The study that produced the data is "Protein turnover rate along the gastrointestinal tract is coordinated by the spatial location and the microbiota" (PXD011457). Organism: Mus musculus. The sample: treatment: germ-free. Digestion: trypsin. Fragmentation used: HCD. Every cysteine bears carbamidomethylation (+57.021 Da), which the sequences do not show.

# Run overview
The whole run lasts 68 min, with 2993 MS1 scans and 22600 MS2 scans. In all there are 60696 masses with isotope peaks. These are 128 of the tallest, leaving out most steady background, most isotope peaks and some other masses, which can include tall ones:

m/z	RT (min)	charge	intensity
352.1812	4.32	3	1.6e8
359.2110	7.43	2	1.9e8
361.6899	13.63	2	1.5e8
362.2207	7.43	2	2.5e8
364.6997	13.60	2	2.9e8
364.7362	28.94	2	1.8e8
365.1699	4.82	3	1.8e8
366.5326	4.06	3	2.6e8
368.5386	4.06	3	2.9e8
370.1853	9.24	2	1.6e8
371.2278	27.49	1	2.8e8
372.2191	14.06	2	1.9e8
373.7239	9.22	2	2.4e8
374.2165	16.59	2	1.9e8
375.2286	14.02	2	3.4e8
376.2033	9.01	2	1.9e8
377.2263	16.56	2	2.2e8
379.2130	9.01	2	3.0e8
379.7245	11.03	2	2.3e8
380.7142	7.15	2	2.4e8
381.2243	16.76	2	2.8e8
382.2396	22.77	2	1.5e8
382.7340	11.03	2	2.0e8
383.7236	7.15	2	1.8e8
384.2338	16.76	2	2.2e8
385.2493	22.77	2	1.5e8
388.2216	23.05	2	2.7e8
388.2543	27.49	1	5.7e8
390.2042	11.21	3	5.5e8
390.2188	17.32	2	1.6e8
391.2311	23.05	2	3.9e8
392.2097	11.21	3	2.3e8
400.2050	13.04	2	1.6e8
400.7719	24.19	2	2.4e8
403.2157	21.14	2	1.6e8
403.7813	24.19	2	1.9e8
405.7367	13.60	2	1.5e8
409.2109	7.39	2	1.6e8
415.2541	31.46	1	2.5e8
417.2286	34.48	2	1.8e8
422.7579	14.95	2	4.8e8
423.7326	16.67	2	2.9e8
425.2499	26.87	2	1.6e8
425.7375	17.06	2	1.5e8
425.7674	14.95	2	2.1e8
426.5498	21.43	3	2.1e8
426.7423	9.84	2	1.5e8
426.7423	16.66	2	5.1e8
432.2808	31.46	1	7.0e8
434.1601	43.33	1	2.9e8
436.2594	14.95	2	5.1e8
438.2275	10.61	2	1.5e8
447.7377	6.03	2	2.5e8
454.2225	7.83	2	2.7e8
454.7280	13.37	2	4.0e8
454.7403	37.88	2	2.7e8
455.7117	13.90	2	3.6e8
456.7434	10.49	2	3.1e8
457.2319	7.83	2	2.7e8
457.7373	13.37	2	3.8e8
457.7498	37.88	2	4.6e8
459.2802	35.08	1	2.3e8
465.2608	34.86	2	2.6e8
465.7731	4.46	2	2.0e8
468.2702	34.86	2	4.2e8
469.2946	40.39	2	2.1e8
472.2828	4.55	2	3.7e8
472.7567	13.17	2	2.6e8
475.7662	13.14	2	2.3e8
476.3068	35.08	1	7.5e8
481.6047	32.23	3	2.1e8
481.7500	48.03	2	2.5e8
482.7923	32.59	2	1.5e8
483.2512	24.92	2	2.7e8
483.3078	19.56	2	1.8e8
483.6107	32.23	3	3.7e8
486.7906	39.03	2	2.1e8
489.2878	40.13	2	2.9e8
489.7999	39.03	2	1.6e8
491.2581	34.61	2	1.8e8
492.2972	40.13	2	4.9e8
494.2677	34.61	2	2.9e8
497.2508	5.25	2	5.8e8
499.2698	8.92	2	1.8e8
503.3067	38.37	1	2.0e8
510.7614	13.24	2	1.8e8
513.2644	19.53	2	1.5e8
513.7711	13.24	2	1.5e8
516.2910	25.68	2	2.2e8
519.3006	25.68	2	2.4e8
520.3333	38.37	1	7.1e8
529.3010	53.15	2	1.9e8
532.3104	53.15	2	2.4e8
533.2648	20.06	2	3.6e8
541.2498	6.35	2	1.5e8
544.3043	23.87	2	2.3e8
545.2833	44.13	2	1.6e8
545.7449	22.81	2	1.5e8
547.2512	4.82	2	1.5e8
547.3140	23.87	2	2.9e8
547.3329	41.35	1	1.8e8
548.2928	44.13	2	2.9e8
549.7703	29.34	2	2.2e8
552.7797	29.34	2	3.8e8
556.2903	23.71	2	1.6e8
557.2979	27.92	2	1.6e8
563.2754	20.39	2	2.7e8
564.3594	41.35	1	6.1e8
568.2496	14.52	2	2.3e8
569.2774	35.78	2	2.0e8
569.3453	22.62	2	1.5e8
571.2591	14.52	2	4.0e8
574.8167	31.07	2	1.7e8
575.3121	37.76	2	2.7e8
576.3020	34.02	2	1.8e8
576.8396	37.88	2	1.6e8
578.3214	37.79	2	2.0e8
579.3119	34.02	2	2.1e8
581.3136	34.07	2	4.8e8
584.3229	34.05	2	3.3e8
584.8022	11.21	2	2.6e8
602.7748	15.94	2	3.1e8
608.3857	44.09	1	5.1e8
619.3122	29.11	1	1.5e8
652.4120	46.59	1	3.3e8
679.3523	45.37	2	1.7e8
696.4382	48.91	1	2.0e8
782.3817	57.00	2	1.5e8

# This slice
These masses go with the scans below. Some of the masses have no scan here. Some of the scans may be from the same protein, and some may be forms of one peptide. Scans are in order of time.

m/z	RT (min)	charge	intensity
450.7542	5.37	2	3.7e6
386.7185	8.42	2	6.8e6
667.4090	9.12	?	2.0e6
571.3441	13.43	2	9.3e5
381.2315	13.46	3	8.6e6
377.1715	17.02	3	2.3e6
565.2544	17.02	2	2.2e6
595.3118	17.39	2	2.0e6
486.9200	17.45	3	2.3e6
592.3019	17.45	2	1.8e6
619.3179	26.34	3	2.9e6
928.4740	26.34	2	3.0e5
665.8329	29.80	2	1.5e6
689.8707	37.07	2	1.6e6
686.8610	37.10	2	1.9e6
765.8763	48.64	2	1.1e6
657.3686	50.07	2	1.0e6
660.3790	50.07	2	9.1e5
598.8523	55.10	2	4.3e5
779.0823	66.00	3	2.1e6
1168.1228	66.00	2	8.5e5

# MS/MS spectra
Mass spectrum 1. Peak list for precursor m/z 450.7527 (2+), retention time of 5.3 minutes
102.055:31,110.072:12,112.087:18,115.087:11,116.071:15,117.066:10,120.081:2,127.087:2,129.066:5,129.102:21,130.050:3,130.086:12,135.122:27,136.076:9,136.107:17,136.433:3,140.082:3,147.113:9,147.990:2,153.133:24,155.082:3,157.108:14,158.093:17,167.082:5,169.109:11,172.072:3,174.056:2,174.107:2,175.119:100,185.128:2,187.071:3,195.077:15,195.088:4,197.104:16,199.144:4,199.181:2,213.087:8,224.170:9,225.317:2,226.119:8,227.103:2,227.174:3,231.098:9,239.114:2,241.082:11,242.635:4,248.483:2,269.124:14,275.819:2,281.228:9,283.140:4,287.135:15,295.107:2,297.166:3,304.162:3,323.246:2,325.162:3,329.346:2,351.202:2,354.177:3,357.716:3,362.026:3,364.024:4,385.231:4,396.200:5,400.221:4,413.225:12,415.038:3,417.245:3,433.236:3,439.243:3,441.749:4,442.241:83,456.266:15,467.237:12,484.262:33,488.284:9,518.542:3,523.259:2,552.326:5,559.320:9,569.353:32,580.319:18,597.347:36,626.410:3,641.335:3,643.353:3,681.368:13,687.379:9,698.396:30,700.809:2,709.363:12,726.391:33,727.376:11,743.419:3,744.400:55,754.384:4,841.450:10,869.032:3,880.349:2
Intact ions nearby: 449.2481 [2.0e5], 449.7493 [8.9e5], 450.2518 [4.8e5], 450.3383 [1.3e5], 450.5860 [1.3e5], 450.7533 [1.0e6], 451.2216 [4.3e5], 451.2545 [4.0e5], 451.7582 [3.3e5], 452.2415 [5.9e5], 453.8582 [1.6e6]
Suggested sequence: RGQAALER (confidence 0.99)
Protein: Large ribosomal subunit protein uL13 (Rpl13a, P19253)
Annotated peaks:
- y1, 175.119
- y2, 304.162
- y3, 417.245
- y4, 488.284
- y5, 559.320
- y6, 687.379
- y7, 744.400
- b4, 413.225
- b5, 484.262
- b5 2+, 242.635
- b6, 597.347
- b7, 726.391
- y1-H2O, 157.108
- y1-NH3, 158.093
- y2-NH3, 287.135
- y3-NH3, 400.221
- y7-NH3, 727.376
- b2-NH3, 197.104
- b3-NH3, 325.162
- b4-NH3, 396.200
- b5-NH3, 467.237
- b6-NH3, 580.319
- b7-NH3, 709.363
- a4, 385.231
- a5, 456.266
- a6, 569.353
- a7, 698.396
- precursor-H2O 2+, 441.749
- precursor-NH3 2+, 442.241
- internal AL, 185.128
- imm E, 102.055
- imm R-NH3, 112.087

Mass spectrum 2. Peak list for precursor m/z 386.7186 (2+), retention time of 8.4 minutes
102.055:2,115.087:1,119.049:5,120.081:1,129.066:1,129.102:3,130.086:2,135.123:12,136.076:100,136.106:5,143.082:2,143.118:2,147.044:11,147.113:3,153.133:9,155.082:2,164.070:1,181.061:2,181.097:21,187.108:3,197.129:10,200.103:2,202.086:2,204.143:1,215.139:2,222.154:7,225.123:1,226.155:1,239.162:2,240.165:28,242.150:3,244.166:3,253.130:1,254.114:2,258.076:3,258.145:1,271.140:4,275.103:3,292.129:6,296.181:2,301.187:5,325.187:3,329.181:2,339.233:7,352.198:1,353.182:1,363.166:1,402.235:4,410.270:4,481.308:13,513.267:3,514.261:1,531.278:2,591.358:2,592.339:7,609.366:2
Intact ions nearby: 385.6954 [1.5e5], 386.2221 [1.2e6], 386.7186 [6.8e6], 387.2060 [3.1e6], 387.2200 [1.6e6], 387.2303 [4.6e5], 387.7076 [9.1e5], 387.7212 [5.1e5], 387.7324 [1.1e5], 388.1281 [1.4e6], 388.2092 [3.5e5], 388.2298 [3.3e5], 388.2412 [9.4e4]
Suggested sequence: YQAAVSK(+6.02) (confidence 0.99)
Protein: LIM domain and actin-binding protein 1 (Lima1, Q9ERG0)
Annotated peaks:
- y1, 153.133
- y2, 240.165
- y3, 339.233
- y4, 410.270
- y5, 481.308
- y6, 609.366
- b2, 292.129
- b3, 363.166
- y1-H2O, 135.123
- y1-NH3, 136.106
- y2-H2O, 222.154
- y4-NH3 2+, 197.129
- y6-H2O, 591.358
- y6-NH3, 592.339
- y6-H2O 2+, 296.181
- b2-NH3, 275.103
- internal AA-CO, 115.087
- internal AA, 143.082
- internal VS, 187.108
- internal QA, 200.103
- internal AAV, 242.150
- internal AVS, 258.145
- internal QAA, 271.140
- internal AAVS, 329.181
- imm Y, 136.076

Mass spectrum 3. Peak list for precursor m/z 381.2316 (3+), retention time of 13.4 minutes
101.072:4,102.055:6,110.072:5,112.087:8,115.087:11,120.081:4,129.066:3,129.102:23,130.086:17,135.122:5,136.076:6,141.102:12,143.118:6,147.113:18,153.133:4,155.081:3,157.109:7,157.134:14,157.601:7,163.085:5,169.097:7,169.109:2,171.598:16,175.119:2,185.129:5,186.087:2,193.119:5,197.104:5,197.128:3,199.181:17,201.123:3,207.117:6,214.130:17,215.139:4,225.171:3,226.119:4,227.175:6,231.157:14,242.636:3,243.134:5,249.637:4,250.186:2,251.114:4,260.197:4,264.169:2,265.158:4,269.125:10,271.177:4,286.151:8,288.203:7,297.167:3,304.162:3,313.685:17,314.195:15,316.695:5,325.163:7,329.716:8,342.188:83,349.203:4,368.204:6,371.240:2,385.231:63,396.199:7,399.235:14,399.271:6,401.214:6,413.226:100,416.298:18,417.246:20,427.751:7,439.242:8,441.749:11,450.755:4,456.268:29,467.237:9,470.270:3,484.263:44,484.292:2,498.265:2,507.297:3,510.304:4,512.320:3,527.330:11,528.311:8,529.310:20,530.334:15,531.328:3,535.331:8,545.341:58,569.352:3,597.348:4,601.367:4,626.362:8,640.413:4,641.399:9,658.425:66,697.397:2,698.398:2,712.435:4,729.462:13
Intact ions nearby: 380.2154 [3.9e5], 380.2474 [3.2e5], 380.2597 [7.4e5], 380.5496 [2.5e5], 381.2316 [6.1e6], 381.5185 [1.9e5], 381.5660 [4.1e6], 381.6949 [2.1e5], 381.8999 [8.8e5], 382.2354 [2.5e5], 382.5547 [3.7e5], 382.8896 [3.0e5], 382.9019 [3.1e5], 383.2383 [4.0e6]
Relative to scan 1, this peptide measures about 241.18 Da heavier. Shared peaks include that scan's b4, b5, b5 2+ and b6. Moved by the same mass: scan 1's y1 to 416.298 (y3 here), y2 to 545.341 (y4 here), y3 to 658.425 (y5 here), y4 to 729.462 (y6 here).
Suggested sequence: RGQAALERLK (confidence 0.99)
Protein: Large ribosomal subunit protein uL13 (Rpl13a, P19253)
Annotated peaks:
- y1, 147.113
- y2, 260.197
- y3, 416.298
- y4, 545.341
- y5, 658.425
- y5 2+, 329.716
- y6, 729.462
- b2, 214.130
- b3, 342.188
- b3 2+, 171.598
- b4, 413.226
- b4 2+, 207.117
- b5, 484.263
- b5 2+, 242.636
- b6, 597.348
- b8 2+, 441.749
- y1-H2O, 129.102
- y1-NH3, 130.086
- y3-NH3, 399.271
- y4-H2O, 527.330
- y4-NH3, 528.311
- y4-H2O 2+, 264.169
- y5-H2O, 640.413
- y5-NH3, 641.399
- y6-NH3, 712.435
- y8-NH3 2+, 456.268
- y9-H2O 2+, 484.292
- b2-NH3, 197.104
- b3-NH3, 325.163
- b3-NH3 2+, 163.085
- b4-NH3, 396.199
- b5-NH3, 467.237
- a3, 314.195
- a4, 385.231
- a6, 569.352
- internal AL-CO, 157.134
- internal AL, 185.129
- internal GQ, 186.087
- internal LE-CO, 215.139
- internal LE, 243.134
- internal ER, 286.151
- internal LER, 399.235
- internal ALER, 470.270
- internal LERL, 512.320
- imm Q, 101.072
- imm E, 102.055
- imm R-NH3, 112.087

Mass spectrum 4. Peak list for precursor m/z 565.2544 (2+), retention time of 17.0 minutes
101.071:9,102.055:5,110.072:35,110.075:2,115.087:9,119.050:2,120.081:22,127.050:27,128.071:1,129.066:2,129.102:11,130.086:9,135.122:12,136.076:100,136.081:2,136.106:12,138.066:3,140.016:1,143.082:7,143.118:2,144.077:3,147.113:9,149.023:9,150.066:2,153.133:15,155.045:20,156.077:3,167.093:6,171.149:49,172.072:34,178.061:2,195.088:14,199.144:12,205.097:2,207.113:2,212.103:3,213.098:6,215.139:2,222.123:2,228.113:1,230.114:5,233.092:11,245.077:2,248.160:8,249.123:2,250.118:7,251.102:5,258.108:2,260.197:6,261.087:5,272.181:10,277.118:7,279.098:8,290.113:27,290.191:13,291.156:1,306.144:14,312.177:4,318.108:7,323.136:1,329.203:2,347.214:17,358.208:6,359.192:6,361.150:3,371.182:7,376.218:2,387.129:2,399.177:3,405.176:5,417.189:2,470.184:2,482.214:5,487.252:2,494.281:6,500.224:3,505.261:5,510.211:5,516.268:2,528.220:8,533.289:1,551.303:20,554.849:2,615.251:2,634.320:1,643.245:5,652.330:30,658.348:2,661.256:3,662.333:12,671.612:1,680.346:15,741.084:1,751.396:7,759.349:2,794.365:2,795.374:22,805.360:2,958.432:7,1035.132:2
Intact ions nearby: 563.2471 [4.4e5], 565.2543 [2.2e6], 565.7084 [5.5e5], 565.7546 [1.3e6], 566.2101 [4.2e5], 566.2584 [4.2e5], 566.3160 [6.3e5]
Suggested sequence: GNYDEGFGHK(+6.02) (confidence 0.99)
Protein: LIM domain and actin-binding protein 1 (Lima1, Q9ERG0) (or a close relative)
Annotated peaks:
- y1, 153.133
- y2, 290.191
- y3, 347.214
- y4, 494.281
- y5, 551.303
- y6, 680.346
- y7, 795.374
- y8, 958.432
- b2, 172.072
- y1-H2O, 135.122
- y1-NH3, 136.106
- y2-H2O, 272.181
- y3-H2O, 329.203
- y6-H2O, 662.333
- b2-NH3, 155.045
- b3-NH3, 318.108
- a2, 144.077
- internal GH-CO, 167.093
- internal GH, 195.088
- internal GF, 205.097
- internal DE, 245.077
- internal YD-CO, 251.102
- internal YD, 279.098
- internal GFGH, 399.177
- imm E, 102.055
- imm H, 110.072
- imm F, 120.081
- imm Y, 136.076

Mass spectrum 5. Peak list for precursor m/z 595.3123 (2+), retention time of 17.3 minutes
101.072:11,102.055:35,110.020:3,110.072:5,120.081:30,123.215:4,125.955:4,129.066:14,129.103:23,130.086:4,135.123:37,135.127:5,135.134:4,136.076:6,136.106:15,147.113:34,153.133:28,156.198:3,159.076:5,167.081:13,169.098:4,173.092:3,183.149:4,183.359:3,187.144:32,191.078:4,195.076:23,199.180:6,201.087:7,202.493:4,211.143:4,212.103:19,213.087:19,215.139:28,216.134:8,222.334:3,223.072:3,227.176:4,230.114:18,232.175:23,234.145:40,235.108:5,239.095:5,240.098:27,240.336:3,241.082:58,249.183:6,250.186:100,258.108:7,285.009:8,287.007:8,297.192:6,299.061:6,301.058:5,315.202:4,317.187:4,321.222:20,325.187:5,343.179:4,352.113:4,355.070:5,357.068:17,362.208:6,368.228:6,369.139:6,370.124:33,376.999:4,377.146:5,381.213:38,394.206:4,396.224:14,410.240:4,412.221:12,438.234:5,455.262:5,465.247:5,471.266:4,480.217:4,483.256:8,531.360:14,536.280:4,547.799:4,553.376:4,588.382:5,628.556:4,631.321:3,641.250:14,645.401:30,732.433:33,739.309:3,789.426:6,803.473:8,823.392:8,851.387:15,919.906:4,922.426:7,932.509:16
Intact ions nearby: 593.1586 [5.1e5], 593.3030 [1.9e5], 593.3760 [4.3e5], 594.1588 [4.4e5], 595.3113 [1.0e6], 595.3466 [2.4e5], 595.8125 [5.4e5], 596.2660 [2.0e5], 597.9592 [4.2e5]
Suggested sequence: QEEASGGPLAPK(+6.02) (confidence 0.99)
Protein: Vasodilator-stimulated phosphoprotein (Vasp, P70460)
Annotated peaks:
- y1, 153.133
- y2, 250.186
- y3, 321.222
- y5, 531.360
- y6, 588.382
- y7, 645.401
- y8, 732.433
- y9, 803.473
- y10, 932.509
- b2, 258.108
- y1-H2O, 135.123
- y1-NH3, 136.106
- y2-H2O, 232.175
- b2-H2O, 240.098
- b2-NH3, 241.082
- b3-H2O, 369.139
- b3-NH3, 370.124
- b7-H2O, 641.250
- b9-H2O, 851.387
- b10-H2O, 922.426
- a1, 101.072
- a2, 230.114
- internal GGP, 212.103
- internal GGPL, 325.187
- imm E, 102.055

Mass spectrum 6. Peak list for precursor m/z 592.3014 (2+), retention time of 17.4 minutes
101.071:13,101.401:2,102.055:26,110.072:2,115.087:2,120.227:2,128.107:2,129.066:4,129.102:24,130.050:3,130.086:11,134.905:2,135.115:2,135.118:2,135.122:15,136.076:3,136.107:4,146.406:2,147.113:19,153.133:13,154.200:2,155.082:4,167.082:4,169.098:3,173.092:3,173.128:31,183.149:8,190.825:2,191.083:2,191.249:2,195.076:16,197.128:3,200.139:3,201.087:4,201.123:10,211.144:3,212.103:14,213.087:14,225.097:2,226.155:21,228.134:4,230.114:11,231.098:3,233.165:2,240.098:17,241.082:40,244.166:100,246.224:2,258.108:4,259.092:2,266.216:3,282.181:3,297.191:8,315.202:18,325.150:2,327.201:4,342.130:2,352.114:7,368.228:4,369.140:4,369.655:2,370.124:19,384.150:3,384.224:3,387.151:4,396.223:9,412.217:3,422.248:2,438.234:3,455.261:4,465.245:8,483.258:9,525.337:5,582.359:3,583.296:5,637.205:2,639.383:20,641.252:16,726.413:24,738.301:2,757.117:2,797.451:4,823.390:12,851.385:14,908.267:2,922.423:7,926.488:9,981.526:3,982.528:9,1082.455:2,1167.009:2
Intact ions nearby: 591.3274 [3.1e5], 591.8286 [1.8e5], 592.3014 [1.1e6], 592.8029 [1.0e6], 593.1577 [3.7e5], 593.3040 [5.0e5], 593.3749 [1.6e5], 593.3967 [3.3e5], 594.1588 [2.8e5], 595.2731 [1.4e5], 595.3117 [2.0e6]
Against scan 5, this peptide measures about 6.02 Da lighter. Recurring here: that scan's b2. Moved by the same mass: that scan's y1 to 147.113, y2 to 244.166, y3 to 315.202, y5 to 525.337, y6 to 582.359.
Suggested sequence: QEEASGGPLAPK (confidence 0.99)
Protein: Vasodilator-stimulated phosphoprotein (Vasp, P70460)
Annotated peaks:
- y1, 147.113
- y2, 244.166
- y3, 315.202
- y5, 525.337
- y6, 582.359
- y7, 639.383
- y8, 726.413
- y9, 797.451
- y10, 926.488
- b2, 258.108
- b3, 387.151
- y1-H2O, 129.102
- y1-NH3, 130.086
- y2-H2O, 226.155
- y3-H2O, 297.191
- b2-H2O, 240.098
- b2-NH3, 241.082
- b3-H2O, 369.140
- b3-NH3, 370.124
- b7-H2O, 641.252
- b8-H2O, 738.301
- b9-H2O, 851.385
- b10-H2O, 922.423
- a1, 101.071
- a2, 230.114
- precursor-H2O 2+, 583.296
- internal GP, 155.082
- internal AP, 169.098
- internal EA-CO, 173.092
- internal PL-CO, 183.149
- internal EA, 201.087
- internal PL, 211.144
- internal GGP, 212.103
- internal EE-CO, 231.098
- internal EE, 259.092
- internal PLA, 282.181
- imm E, 102.055

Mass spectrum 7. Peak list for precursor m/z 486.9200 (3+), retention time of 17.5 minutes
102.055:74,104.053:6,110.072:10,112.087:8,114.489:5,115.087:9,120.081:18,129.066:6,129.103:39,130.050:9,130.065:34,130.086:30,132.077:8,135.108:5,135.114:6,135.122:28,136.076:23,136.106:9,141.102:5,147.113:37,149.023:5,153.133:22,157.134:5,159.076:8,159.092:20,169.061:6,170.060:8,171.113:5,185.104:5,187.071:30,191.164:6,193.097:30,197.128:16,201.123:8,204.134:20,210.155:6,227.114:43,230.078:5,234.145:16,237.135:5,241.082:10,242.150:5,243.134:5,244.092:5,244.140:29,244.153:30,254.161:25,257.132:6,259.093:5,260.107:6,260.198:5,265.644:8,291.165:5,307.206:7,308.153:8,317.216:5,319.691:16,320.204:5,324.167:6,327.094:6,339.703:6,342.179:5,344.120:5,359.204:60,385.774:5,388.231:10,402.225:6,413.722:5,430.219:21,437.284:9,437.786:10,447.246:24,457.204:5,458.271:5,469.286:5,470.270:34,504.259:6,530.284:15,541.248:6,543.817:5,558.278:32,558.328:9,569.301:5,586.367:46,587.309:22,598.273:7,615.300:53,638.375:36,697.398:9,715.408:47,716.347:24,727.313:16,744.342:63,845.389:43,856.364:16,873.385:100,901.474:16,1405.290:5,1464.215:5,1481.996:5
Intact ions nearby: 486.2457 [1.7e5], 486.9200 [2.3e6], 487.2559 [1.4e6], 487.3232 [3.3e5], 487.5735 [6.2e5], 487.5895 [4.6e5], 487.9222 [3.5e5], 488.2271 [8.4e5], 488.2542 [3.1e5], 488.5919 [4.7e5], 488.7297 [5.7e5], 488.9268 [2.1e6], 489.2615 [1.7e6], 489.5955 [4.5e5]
Suggested sequence: SRWQGEEVPRSK (confidence 0.99)
Protein: LIM domain and actin-binding protein 1 (Lima1, Q9ERG0)
Annotated peaks:
- y1, 147.113
- y2, 234.145
- y4 2+, 244.153
- y5, 586.367
- y6, 715.408
- y8, 901.474
- b2, 244.140
- b3, 430.219
- b4, 558.278
- b5, 615.300
- b5 2+, 308.153
- b6, 744.342
- b7, 873.385
- y1-H2O, 129.103
- y1-NH3, 130.086
- y4-H2O, 469.286
- y4-NH3, 470.270
- y6-H2O, 697.398
- y7-H2O 2+, 413.722
- b2-NH3, 227.114
- b4-NH3, 541.248
- b5-NH3, 598.273
- b6-NH3, 727.313
- b7-NH3, 856.364
- a3, 402.225
- a4, 530.284
- a5, 587.309
- a6, 716.347
- a7, 845.389
- internal GE-CO, 159.076
- internal GE-H2O, 169.061
- internal GE, 187.071
- internal VP, 197.128
- internal EE-H2O, 241.082
- internal PR, 254.161
- internal EE, 259.093
- imm E, 102.055
- imm R-NH3, 112.087
- imm W, 159.092

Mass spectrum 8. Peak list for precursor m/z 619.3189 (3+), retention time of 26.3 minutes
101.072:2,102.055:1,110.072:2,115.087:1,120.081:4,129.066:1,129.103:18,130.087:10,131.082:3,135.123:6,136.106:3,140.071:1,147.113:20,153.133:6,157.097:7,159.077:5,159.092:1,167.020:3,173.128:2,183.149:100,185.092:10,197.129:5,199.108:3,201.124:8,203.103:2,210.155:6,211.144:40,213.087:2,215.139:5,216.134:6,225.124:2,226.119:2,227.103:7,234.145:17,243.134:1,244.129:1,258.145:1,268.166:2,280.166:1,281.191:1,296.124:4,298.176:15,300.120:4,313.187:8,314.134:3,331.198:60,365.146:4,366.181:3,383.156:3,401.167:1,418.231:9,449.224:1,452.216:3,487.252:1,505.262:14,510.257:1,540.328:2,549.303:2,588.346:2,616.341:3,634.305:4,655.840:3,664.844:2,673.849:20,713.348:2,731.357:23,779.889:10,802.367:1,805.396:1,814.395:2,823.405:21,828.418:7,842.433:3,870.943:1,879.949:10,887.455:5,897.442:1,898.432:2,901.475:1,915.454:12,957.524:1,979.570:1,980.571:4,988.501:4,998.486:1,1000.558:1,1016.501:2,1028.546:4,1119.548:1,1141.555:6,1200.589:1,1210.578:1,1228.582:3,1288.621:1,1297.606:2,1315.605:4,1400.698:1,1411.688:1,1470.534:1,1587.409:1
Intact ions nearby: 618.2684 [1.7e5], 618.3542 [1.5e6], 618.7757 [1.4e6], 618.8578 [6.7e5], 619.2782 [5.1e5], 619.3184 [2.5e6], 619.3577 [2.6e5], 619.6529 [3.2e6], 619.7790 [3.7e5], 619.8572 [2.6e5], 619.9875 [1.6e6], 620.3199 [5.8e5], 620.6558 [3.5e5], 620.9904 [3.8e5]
Suggested sequence: PLSPDARTSSLPESSPSK (confidence 0.99)
Protein: LIM domain and actin-binding protein 1 (Lima1, Q9ERG0)
Annotated peaks:
- y1, 147.113
- y2, 234.145
- y3, 331.198
- y4, 418.231
- y5, 505.262
- y6, 634.305
- y7, 731.357
- y7 2+, 366.181
- y11, 1119.548
- y13 2+, 673.849
- y15 2+, 779.889
- y16 2+, 823.405
- y17 2+, 879.949
- b2, 211.144
- b3, 298.176
- b5, 510.257
- y1-H2O, 129.103
- y1-NH3, 130.087
- y2-H2O, 216.134
- y3-H2O, 313.187
- y3-H2O 2+, 157.097
- y5-H2O, 487.252
- y5-H2O 2+, 244.129
- y7-H2O, 713.348
- y13-H2O 2+, 664.844
- y16-H2O 2+, 814.395
- y17-H2O 2+, 870.943
- b3-H2O, 280.166
- a2, 183.149
- internal LS-CO, 173.128
- internal SP, 185.092
- internal PE-CO, 199.108
- internal LS, 201.124
- internal PD, 213.087
- internal PE, 227.103
- internal PES-H2O, 296.124
- internal SPD, 300.120
- internal PES, 314.134
- internal PESS, 401.167
- imm E, 102.055

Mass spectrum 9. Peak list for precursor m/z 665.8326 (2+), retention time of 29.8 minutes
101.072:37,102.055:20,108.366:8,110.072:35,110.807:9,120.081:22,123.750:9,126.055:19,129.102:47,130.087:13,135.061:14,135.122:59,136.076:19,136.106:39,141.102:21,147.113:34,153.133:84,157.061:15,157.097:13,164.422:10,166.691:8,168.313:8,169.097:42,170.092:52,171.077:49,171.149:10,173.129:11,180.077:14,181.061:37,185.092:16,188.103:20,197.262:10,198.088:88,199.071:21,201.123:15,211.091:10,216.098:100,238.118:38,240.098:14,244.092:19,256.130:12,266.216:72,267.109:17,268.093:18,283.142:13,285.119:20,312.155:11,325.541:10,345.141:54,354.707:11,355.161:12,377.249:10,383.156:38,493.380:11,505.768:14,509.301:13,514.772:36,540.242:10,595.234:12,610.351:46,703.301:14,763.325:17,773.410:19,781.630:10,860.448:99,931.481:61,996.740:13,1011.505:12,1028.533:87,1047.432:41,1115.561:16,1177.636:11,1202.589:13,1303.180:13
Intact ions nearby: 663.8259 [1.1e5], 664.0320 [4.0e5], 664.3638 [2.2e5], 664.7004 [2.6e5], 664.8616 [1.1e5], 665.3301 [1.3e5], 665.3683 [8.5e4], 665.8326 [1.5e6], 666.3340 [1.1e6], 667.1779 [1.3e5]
Suggested sequence: QSSPASYTNELK(+6.02) (confidence 0.99)
Protein: LIM domain and actin-binding protein 1 (Lima1, Q9ERG0)
Annotated peaks:
- y1, 153.133
- y2, 266.216
- y4, 509.301
- y5, 610.351
- y6, 773.410
- y7, 860.448
- y8, 931.481
- y9, 1028.533
- y9 2+, 514.772
- y10, 1115.561
- y11, 1202.589
- b2, 216.098
- y1-H2O, 135.122
- y1-NH3, 136.106
- y3-H2O, 377.249
- y9-NH3, 1011.505
- y9-H2O 2+, 505.768
- b2-H2O, 198.088
- b2-NH3, 199.071
- b3-H2O, 285.119
- b4-NH3, 383.156
- b6-H2O, 540.242
- b7-H2O, 703.301
- b10-H2O, 1047.432
- a1, 101.072
- a2, 188.103
- internal PA-CO, 141.102
- internal SP-CO, 157.097
- internal PA, 169.097
- internal SP, 185.092
- internal SPA-H2O, 238.118
- internal NE, 244.092
- internal SPA, 256.130
- internal TNE, 345.141
- imm E, 102.055
- imm Y, 136.076

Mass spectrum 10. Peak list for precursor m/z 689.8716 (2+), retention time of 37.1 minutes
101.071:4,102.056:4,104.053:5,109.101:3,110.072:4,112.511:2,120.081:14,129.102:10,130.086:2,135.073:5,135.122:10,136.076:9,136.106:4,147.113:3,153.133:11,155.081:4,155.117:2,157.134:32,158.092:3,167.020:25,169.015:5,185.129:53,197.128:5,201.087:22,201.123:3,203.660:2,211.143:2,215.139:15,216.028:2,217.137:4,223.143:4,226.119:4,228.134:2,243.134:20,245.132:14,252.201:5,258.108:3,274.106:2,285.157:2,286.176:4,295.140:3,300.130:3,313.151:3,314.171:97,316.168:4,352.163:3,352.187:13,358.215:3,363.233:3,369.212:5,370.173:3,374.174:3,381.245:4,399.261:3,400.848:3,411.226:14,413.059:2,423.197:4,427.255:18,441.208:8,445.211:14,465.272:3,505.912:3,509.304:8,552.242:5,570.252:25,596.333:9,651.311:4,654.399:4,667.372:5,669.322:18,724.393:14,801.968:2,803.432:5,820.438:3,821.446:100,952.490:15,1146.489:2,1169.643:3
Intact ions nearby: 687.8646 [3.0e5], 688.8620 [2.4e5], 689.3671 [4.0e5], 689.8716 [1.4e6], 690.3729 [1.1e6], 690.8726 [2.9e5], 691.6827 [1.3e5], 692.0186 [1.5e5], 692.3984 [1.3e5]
Suggested sequence: IAELMPGASGAEVK(+6.02) (confidence 0.99)
Protein: 26S proteasome regulatory subunit 8 (Psmc5, P62196)
Annotated peaks:
- y1, 153.133
- y2, 252.201
- y3, 381.245
- y5, 509.304
- y6, 596.333
- y7, 667.372
- y8, 724.393
- y9, 821.446
- y9 2+, 411.226
- y10, 952.490
- b2, 185.129
- b3, 314.171
- b4, 427.255
- y1-H2O, 135.122
- y1-NH3, 136.106
- y3-H2O, 363.233
- y9-H2O, 803.432
- a2, 157.134
- a3, 286.176
- a4, 399.261
- internal PG, 155.081
- internal AE, 201.087
- internal EL-CO, 215.139
- internal LM-CO, 217.137
- internal PGA, 226.119
- internal EL, 243.134
- internal LM, 245.132
- internal GAE, 258.108
- internal PGAS, 313.151
- internal PGASG, 370.173
- internal ELM, 374.174
- internal PGASGA, 441.208
- internal AELM, 445.211
- imm E, 102.056
- imm M, 104.053

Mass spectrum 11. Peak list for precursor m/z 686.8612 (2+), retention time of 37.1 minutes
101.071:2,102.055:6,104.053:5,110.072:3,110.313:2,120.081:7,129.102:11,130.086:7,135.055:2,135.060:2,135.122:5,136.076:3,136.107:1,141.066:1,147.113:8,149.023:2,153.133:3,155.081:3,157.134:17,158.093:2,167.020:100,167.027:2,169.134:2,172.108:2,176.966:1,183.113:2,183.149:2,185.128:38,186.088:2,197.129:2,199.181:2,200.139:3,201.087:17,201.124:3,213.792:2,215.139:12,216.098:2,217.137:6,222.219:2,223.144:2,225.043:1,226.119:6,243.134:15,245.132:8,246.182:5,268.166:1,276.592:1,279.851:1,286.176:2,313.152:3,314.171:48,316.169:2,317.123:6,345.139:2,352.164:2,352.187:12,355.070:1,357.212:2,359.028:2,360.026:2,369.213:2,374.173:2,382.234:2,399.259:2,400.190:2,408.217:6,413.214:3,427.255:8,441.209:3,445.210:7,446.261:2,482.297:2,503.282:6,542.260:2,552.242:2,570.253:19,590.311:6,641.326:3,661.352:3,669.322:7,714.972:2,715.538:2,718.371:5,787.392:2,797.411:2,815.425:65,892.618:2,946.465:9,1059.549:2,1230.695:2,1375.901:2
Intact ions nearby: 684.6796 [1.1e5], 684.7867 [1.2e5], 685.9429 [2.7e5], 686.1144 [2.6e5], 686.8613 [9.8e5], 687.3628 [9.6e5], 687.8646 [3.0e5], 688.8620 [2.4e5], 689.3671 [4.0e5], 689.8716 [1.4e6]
Relative to scan 10, the neutral mass is about 6.02 Da lighter. Recurring here: scan 10's b2, b3 and b4. Shifted by that mass: scan 10's y1 to 147.113, y2 to 246.182, y5 to 503.282, y6 to 590.311, y7 to 661.352.
Suggested sequence: IAELMPGASGAEVK (confidence 0.99)
Protein: 26S proteasome regulatory subunit 8 (Psmc5, P62196)
Annotated peaks:
- y1, 147.113
- y2, 246.182
- y4, 446.261
- y5, 503.282
- y6, 590.311
- y7, 661.352
- y8, 718.371
- y9, 815.425
- y9 2+, 408.217
- y10, 946.465
- y11, 1059.549
- b2, 185.128
- b3, 314.171
- b4, 427.255
- y1-H2O, 129.102
- y1-NH3, 130.086
- y3-H2O, 357.212
- y9-H2O, 797.411
- a2, 157.134
- a3, 286.176
- a4, 399.259
- internal PG, 155.081
- internal AE, 201.087
- internal EL-CO, 215.139
- internal GAS, 216.098
- internal LM-CO, 217.137
- internal PGA, 226.119
- internal EL, 243.134
- internal LM, 245.132
- internal PGAS, 313.152
- internal SGAE, 345.139
- internal ELM, 374.173
- internal PGASGA, 441.209
- internal AELM, 445.210
- imm E, 102.055
- imm M, 104.053

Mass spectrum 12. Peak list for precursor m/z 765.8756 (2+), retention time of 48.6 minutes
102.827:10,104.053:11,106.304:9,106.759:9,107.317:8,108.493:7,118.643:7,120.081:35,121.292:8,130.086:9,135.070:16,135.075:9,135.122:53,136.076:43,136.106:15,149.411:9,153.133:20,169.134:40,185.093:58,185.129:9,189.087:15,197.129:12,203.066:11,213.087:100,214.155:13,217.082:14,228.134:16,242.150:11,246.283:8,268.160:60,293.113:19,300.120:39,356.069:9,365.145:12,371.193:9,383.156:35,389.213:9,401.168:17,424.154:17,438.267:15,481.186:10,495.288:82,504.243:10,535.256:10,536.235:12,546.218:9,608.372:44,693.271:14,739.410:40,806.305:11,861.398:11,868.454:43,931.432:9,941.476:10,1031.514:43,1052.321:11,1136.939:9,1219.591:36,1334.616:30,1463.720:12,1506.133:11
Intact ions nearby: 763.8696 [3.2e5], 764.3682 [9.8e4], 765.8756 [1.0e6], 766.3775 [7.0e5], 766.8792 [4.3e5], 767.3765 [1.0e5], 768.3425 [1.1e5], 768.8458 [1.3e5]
Suggested sequence: VPDSTYEMIGGLDK(+6.02) (confidence 0.99)
Protein: 26S proteasome regulatory subunit 8 (Psmc5, P62196)
Annotated peaks:
- y1, 153.133
- y2, 268.160
- y4, 438.267
- y5, 495.288
- y6, 608.372
- y7, 739.410
- y8, 868.454
- y9, 1031.514
- y11, 1219.591
- y12, 1334.616
- b2, 197.129
- y1-H2O, 135.122
- y1-NH3, 136.106
- a2, 169.134
- internal PD-CO, 185.093
- internal ST, 189.087
- internal DS, 203.066
- internal PD, 213.087
- internal IGG, 228.134
- internal YE, 293.113
- internal PDS, 300.120
- internal PDST, 401.168
- internal YEM, 424.154
- internal PDSTYE, 693.271
- imm M, 104.053
- imm Y, 136.076

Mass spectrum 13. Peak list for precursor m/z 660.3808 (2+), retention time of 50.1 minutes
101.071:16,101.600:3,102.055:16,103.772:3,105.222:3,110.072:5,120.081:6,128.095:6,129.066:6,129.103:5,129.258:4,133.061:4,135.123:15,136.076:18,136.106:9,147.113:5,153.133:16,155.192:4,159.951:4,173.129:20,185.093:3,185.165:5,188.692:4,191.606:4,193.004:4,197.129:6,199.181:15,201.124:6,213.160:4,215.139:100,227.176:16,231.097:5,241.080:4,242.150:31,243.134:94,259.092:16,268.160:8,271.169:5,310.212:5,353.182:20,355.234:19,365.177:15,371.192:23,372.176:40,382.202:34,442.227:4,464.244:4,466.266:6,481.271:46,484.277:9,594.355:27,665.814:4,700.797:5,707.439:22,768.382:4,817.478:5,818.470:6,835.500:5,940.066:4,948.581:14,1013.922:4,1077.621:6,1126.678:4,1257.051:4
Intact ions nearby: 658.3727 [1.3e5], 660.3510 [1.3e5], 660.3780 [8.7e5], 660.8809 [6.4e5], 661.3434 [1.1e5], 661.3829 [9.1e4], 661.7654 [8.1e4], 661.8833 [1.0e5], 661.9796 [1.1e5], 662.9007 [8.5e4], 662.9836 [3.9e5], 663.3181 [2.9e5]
Suggested sequence: IEELQLIVNDK(+6.02) (confidence 0.99)
Protein: 26S proteasome regulatory subunit 8 (Psmc5, P62196)
Annotated peaks:
- y1, 153.133
- y2, 268.160
- y3, 382.202
- y4, 481.271
- y5, 594.355
- y6, 707.439
- y7, 835.500
- y8, 948.581
- y9, 1077.621
- b2, 243.134
- b3, 372.176
- y1-H2O, 135.123
- y1-NH3, 136.106
- y3-NH3, 365.177
- y4-NH3, 464.244
- y7-NH3, 818.470
- a2, 215.139
- internal IV-CO, 185.165
- internal LI-CO, 199.181
- internal IV, 213.160
- internal LI, 227.176
- internal EE-CO, 231.097
- internal EE-H2O, 241.080
- internal LQ, 242.150
- internal EE, 259.092
- internal ELQ-H2O, 353.182
- internal LQL, 355.234
- internal ELQ, 371.192
- internal IVND, 442.227
- internal ELQL, 484.277
- imm Q, 101.071
- imm E, 102.055

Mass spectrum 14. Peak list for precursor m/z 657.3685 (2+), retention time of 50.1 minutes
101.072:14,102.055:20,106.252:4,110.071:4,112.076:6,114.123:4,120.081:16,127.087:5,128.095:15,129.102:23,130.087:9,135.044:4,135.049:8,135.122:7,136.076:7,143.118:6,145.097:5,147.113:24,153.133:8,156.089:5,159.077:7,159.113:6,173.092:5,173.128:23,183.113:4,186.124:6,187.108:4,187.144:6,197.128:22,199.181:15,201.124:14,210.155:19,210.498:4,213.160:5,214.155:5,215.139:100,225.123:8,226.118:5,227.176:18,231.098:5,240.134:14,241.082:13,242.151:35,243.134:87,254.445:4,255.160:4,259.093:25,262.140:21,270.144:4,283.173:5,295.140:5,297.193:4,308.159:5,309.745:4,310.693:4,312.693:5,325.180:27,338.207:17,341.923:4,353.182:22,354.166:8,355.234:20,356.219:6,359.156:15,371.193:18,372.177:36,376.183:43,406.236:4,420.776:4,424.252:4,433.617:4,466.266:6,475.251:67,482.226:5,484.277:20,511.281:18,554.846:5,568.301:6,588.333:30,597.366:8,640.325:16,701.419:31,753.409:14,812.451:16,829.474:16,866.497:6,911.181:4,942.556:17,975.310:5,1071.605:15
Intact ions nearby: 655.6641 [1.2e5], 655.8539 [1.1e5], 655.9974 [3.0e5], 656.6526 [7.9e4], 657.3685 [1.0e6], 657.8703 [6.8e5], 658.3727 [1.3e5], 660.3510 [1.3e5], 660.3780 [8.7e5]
Compared with scan 13, the neutral mass is about 6.02 Da lighter. Shared peaks include scan 13's b2 and b3. Shifted by that mass: scan 13's y1 to 147.113, y2 to 262.140, y3 to 376.183, y4 to 475.251, y5 to 588.333.
Suggested sequence: IEELQLIVNDK (confidence 0.99)
Protein: 26S proteasome regulatory subunit 8 (Psmc5, P62196)
Annotated peaks:
- y1, 147.113
- y2, 262.140
- y3, 376.183
- y4, 475.251
- y5, 588.333
- y6, 701.419
- y7, 829.474
- y8, 942.556
- y9, 1071.605
- b2, 243.134
- b3, 372.177
- y1-H2O, 129.102
- y1-NH3, 130.087
- y3-NH3, 359.156
- y7-NH3, 812.451
- y7-H2O 2+, 406.236
- b2-H2O, 225.123
- b3-H2O, 354.166
- a2, 215.139
- internal LI-CO, 199.181
- internal IV, 213.160
- internal LQ-CO, 214.155
- internal LI, 227.176
- internal EE-CO, 231.098
- internal EE-H2O, 241.082
- internal LQ, 242.151
- internal EE, 259.093
- internal ELQ-H2O, 353.182
- internal LQL, 355.234
- internal ELQ, 371.193
- internal ELQL, 484.277
- imm Q, 101.072
- imm E, 102.055

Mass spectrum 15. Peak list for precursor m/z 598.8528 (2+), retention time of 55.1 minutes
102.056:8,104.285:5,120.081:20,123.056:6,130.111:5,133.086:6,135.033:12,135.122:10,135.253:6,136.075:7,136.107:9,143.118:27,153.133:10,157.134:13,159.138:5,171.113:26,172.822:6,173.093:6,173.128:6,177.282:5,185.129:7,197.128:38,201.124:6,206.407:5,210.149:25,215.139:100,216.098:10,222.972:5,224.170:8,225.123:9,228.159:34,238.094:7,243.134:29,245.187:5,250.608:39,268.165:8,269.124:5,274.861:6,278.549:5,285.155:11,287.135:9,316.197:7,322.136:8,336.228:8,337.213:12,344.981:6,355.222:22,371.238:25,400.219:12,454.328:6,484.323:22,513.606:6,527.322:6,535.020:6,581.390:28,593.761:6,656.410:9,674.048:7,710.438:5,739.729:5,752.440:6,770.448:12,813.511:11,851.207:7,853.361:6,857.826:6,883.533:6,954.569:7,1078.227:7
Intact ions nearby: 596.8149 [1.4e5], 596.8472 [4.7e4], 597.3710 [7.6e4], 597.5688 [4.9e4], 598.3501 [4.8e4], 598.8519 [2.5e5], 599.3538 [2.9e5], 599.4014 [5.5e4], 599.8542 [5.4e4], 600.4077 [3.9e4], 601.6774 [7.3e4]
Suggested sequence: ELALNTALFAK(+6.02) (confidence 0.99)
Protein: Sorting nexin-1 (Snx1, Q9WV80)
Annotated peaks:
- y1, 153.133
- y2, 224.170
- y3, 371.238
- y4, 484.323
- y6, 656.410
- y7, 770.448
- y8, 883.533
- y9, 954.569
- b2, 243.134
- y1-H2O, 135.122
- y1-NH3, 136.107
- y7-H2O, 752.440
- b2-H2O, 225.123
- a1, 102.056
- a2, 215.139
- internal NTA-H2O, 269.124
- internal NTA, 287.135
- internal ALNT, 400.219
- imm F, 120.081

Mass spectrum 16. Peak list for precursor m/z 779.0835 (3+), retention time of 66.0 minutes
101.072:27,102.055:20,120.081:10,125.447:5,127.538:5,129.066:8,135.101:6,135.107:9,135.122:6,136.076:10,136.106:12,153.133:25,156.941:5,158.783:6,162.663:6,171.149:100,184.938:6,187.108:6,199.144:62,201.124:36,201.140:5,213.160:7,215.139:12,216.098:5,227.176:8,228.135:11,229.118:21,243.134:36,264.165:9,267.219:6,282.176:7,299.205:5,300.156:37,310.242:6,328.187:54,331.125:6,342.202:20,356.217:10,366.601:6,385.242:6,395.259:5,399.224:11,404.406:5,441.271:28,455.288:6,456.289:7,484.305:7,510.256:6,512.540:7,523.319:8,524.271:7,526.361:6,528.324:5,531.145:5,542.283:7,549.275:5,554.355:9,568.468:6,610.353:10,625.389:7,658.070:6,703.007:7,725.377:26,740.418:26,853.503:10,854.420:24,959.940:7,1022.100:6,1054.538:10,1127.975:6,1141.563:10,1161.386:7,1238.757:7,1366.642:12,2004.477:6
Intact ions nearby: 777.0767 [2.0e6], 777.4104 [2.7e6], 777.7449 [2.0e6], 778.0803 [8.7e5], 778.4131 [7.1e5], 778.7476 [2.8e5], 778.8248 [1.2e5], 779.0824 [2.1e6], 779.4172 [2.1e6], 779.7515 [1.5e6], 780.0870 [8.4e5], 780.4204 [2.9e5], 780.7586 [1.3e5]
Suggested sequence: VVELLADIVQNSSLEDSQIEK(+6.02) (confidence 0.99)
Protein: Cytochrome b-c1 complex subunit 1, mitochondrial (Uqcrc1, Q9CZ13)
Annotated peaks:
- y1, 153.133
- y2, 282.176
- y3, 395.259
- y4, 523.319
- y5, 610.353
- y6, 725.377
- y7, 854.420
- y9, 1054.538
- y10, 1141.563
- b2, 199.144
- b3, 328.187
- b4, 441.271
- b5, 554.355
- b6, 625.389
- b7, 740.418
- b8, 853.503
- y1-H2O, 135.122
- y1-NH3, 136.106
- y2-H2O, 264.165
- y12-NH3, 1366.642
- a2, 171.149
- a5, 526.361
- internal SL, 201.124
- internal IV, 213.160
- internal EL-CO, 215.139
- internal SQ, 216.098
- internal LL, 227.176
- internal VQ, 228.135
- internal VE, 229.118
- internal EL, 243.134
- internal LAD, 300.156
- internal DSQ, 331.125
- internal VEL, 342.202
- internal ELL, 356.217
- internal ADIV, 399.224
- internal VELL, 455.288
- imm Q, 101.072
- imm E, 102.055

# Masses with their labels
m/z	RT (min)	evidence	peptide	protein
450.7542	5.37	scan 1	RGQAALER	Rpl13a
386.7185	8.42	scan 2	YQAAVSK(+6.02)	Lima1
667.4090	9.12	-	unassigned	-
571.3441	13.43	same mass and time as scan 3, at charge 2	RGQAALERLK	Rpl13a
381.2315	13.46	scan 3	RGQAALERLK	Rpl13a
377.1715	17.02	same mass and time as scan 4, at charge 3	GNYDEGFGHK(+6.02)	Lima1 (or a close relative)
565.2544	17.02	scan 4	GNYDEGFGHK(+6.02)	Lima1 (or a close relative)
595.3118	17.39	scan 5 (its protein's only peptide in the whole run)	QEEASGGPLAPK(+6.02)	Vasp (rests on one peptide)
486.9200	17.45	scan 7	SRWQGEEVPRSK	Lima1
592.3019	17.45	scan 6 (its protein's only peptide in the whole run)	QEEASGGPLAPK	Vasp (rests on one peptide)
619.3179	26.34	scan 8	PLSPDARTSSLPESSPSK	Lima1
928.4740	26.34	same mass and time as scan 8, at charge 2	PLSPDARTSSLPESSPSK	Lima1
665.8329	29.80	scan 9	QSSPASYTNELK(+6.02)	Lima1
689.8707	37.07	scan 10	IAELMPGASGAEVK(+6.02)	Psmc5
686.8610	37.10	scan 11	IAELMPGASGAEVK	Psmc5
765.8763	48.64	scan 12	VPDSTYEMIGGLDK(+6.02)	Psmc5
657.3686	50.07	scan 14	IEELQLIVNDK	Psmc5
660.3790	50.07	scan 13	IEELQLIVNDK(+6.02)	Psmc5
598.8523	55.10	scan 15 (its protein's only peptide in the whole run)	ELALNTALFAK(+6.02)	Snx1 (rests on one peptide)
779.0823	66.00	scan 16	VVELLADIVQNSSLEDSQIEK(+6.02)	Uqcrc1
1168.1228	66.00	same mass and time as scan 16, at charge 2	VVELLADIVQNSSLEDSQIEK(+6.02)	Uqcrc1

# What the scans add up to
- Scans 1 and 3: 2 peptides of Large ribosomal subunit protein uL13 (Rpl13a, P19253). These scans cover residues 94-103 of its 203 residues.
- Scans 2, 4, 7, 8 and 9: 5 peptides of LIM domain and actin-binding protein 1 (Lima1, Q9ERG0). These scans cover residues 274-292, 358-375, 448-457 and 650-661 of its 753 residues. 1 of the peptides could also come from a close relative.
- Scans 10, 11, 12, 13 and 14: 3 peptides of 26S proteasome regulatory subunit 8 (Psmc5, P62196). These scans cover residues 28-38, 143-156 and 347-360 of its 406 residues.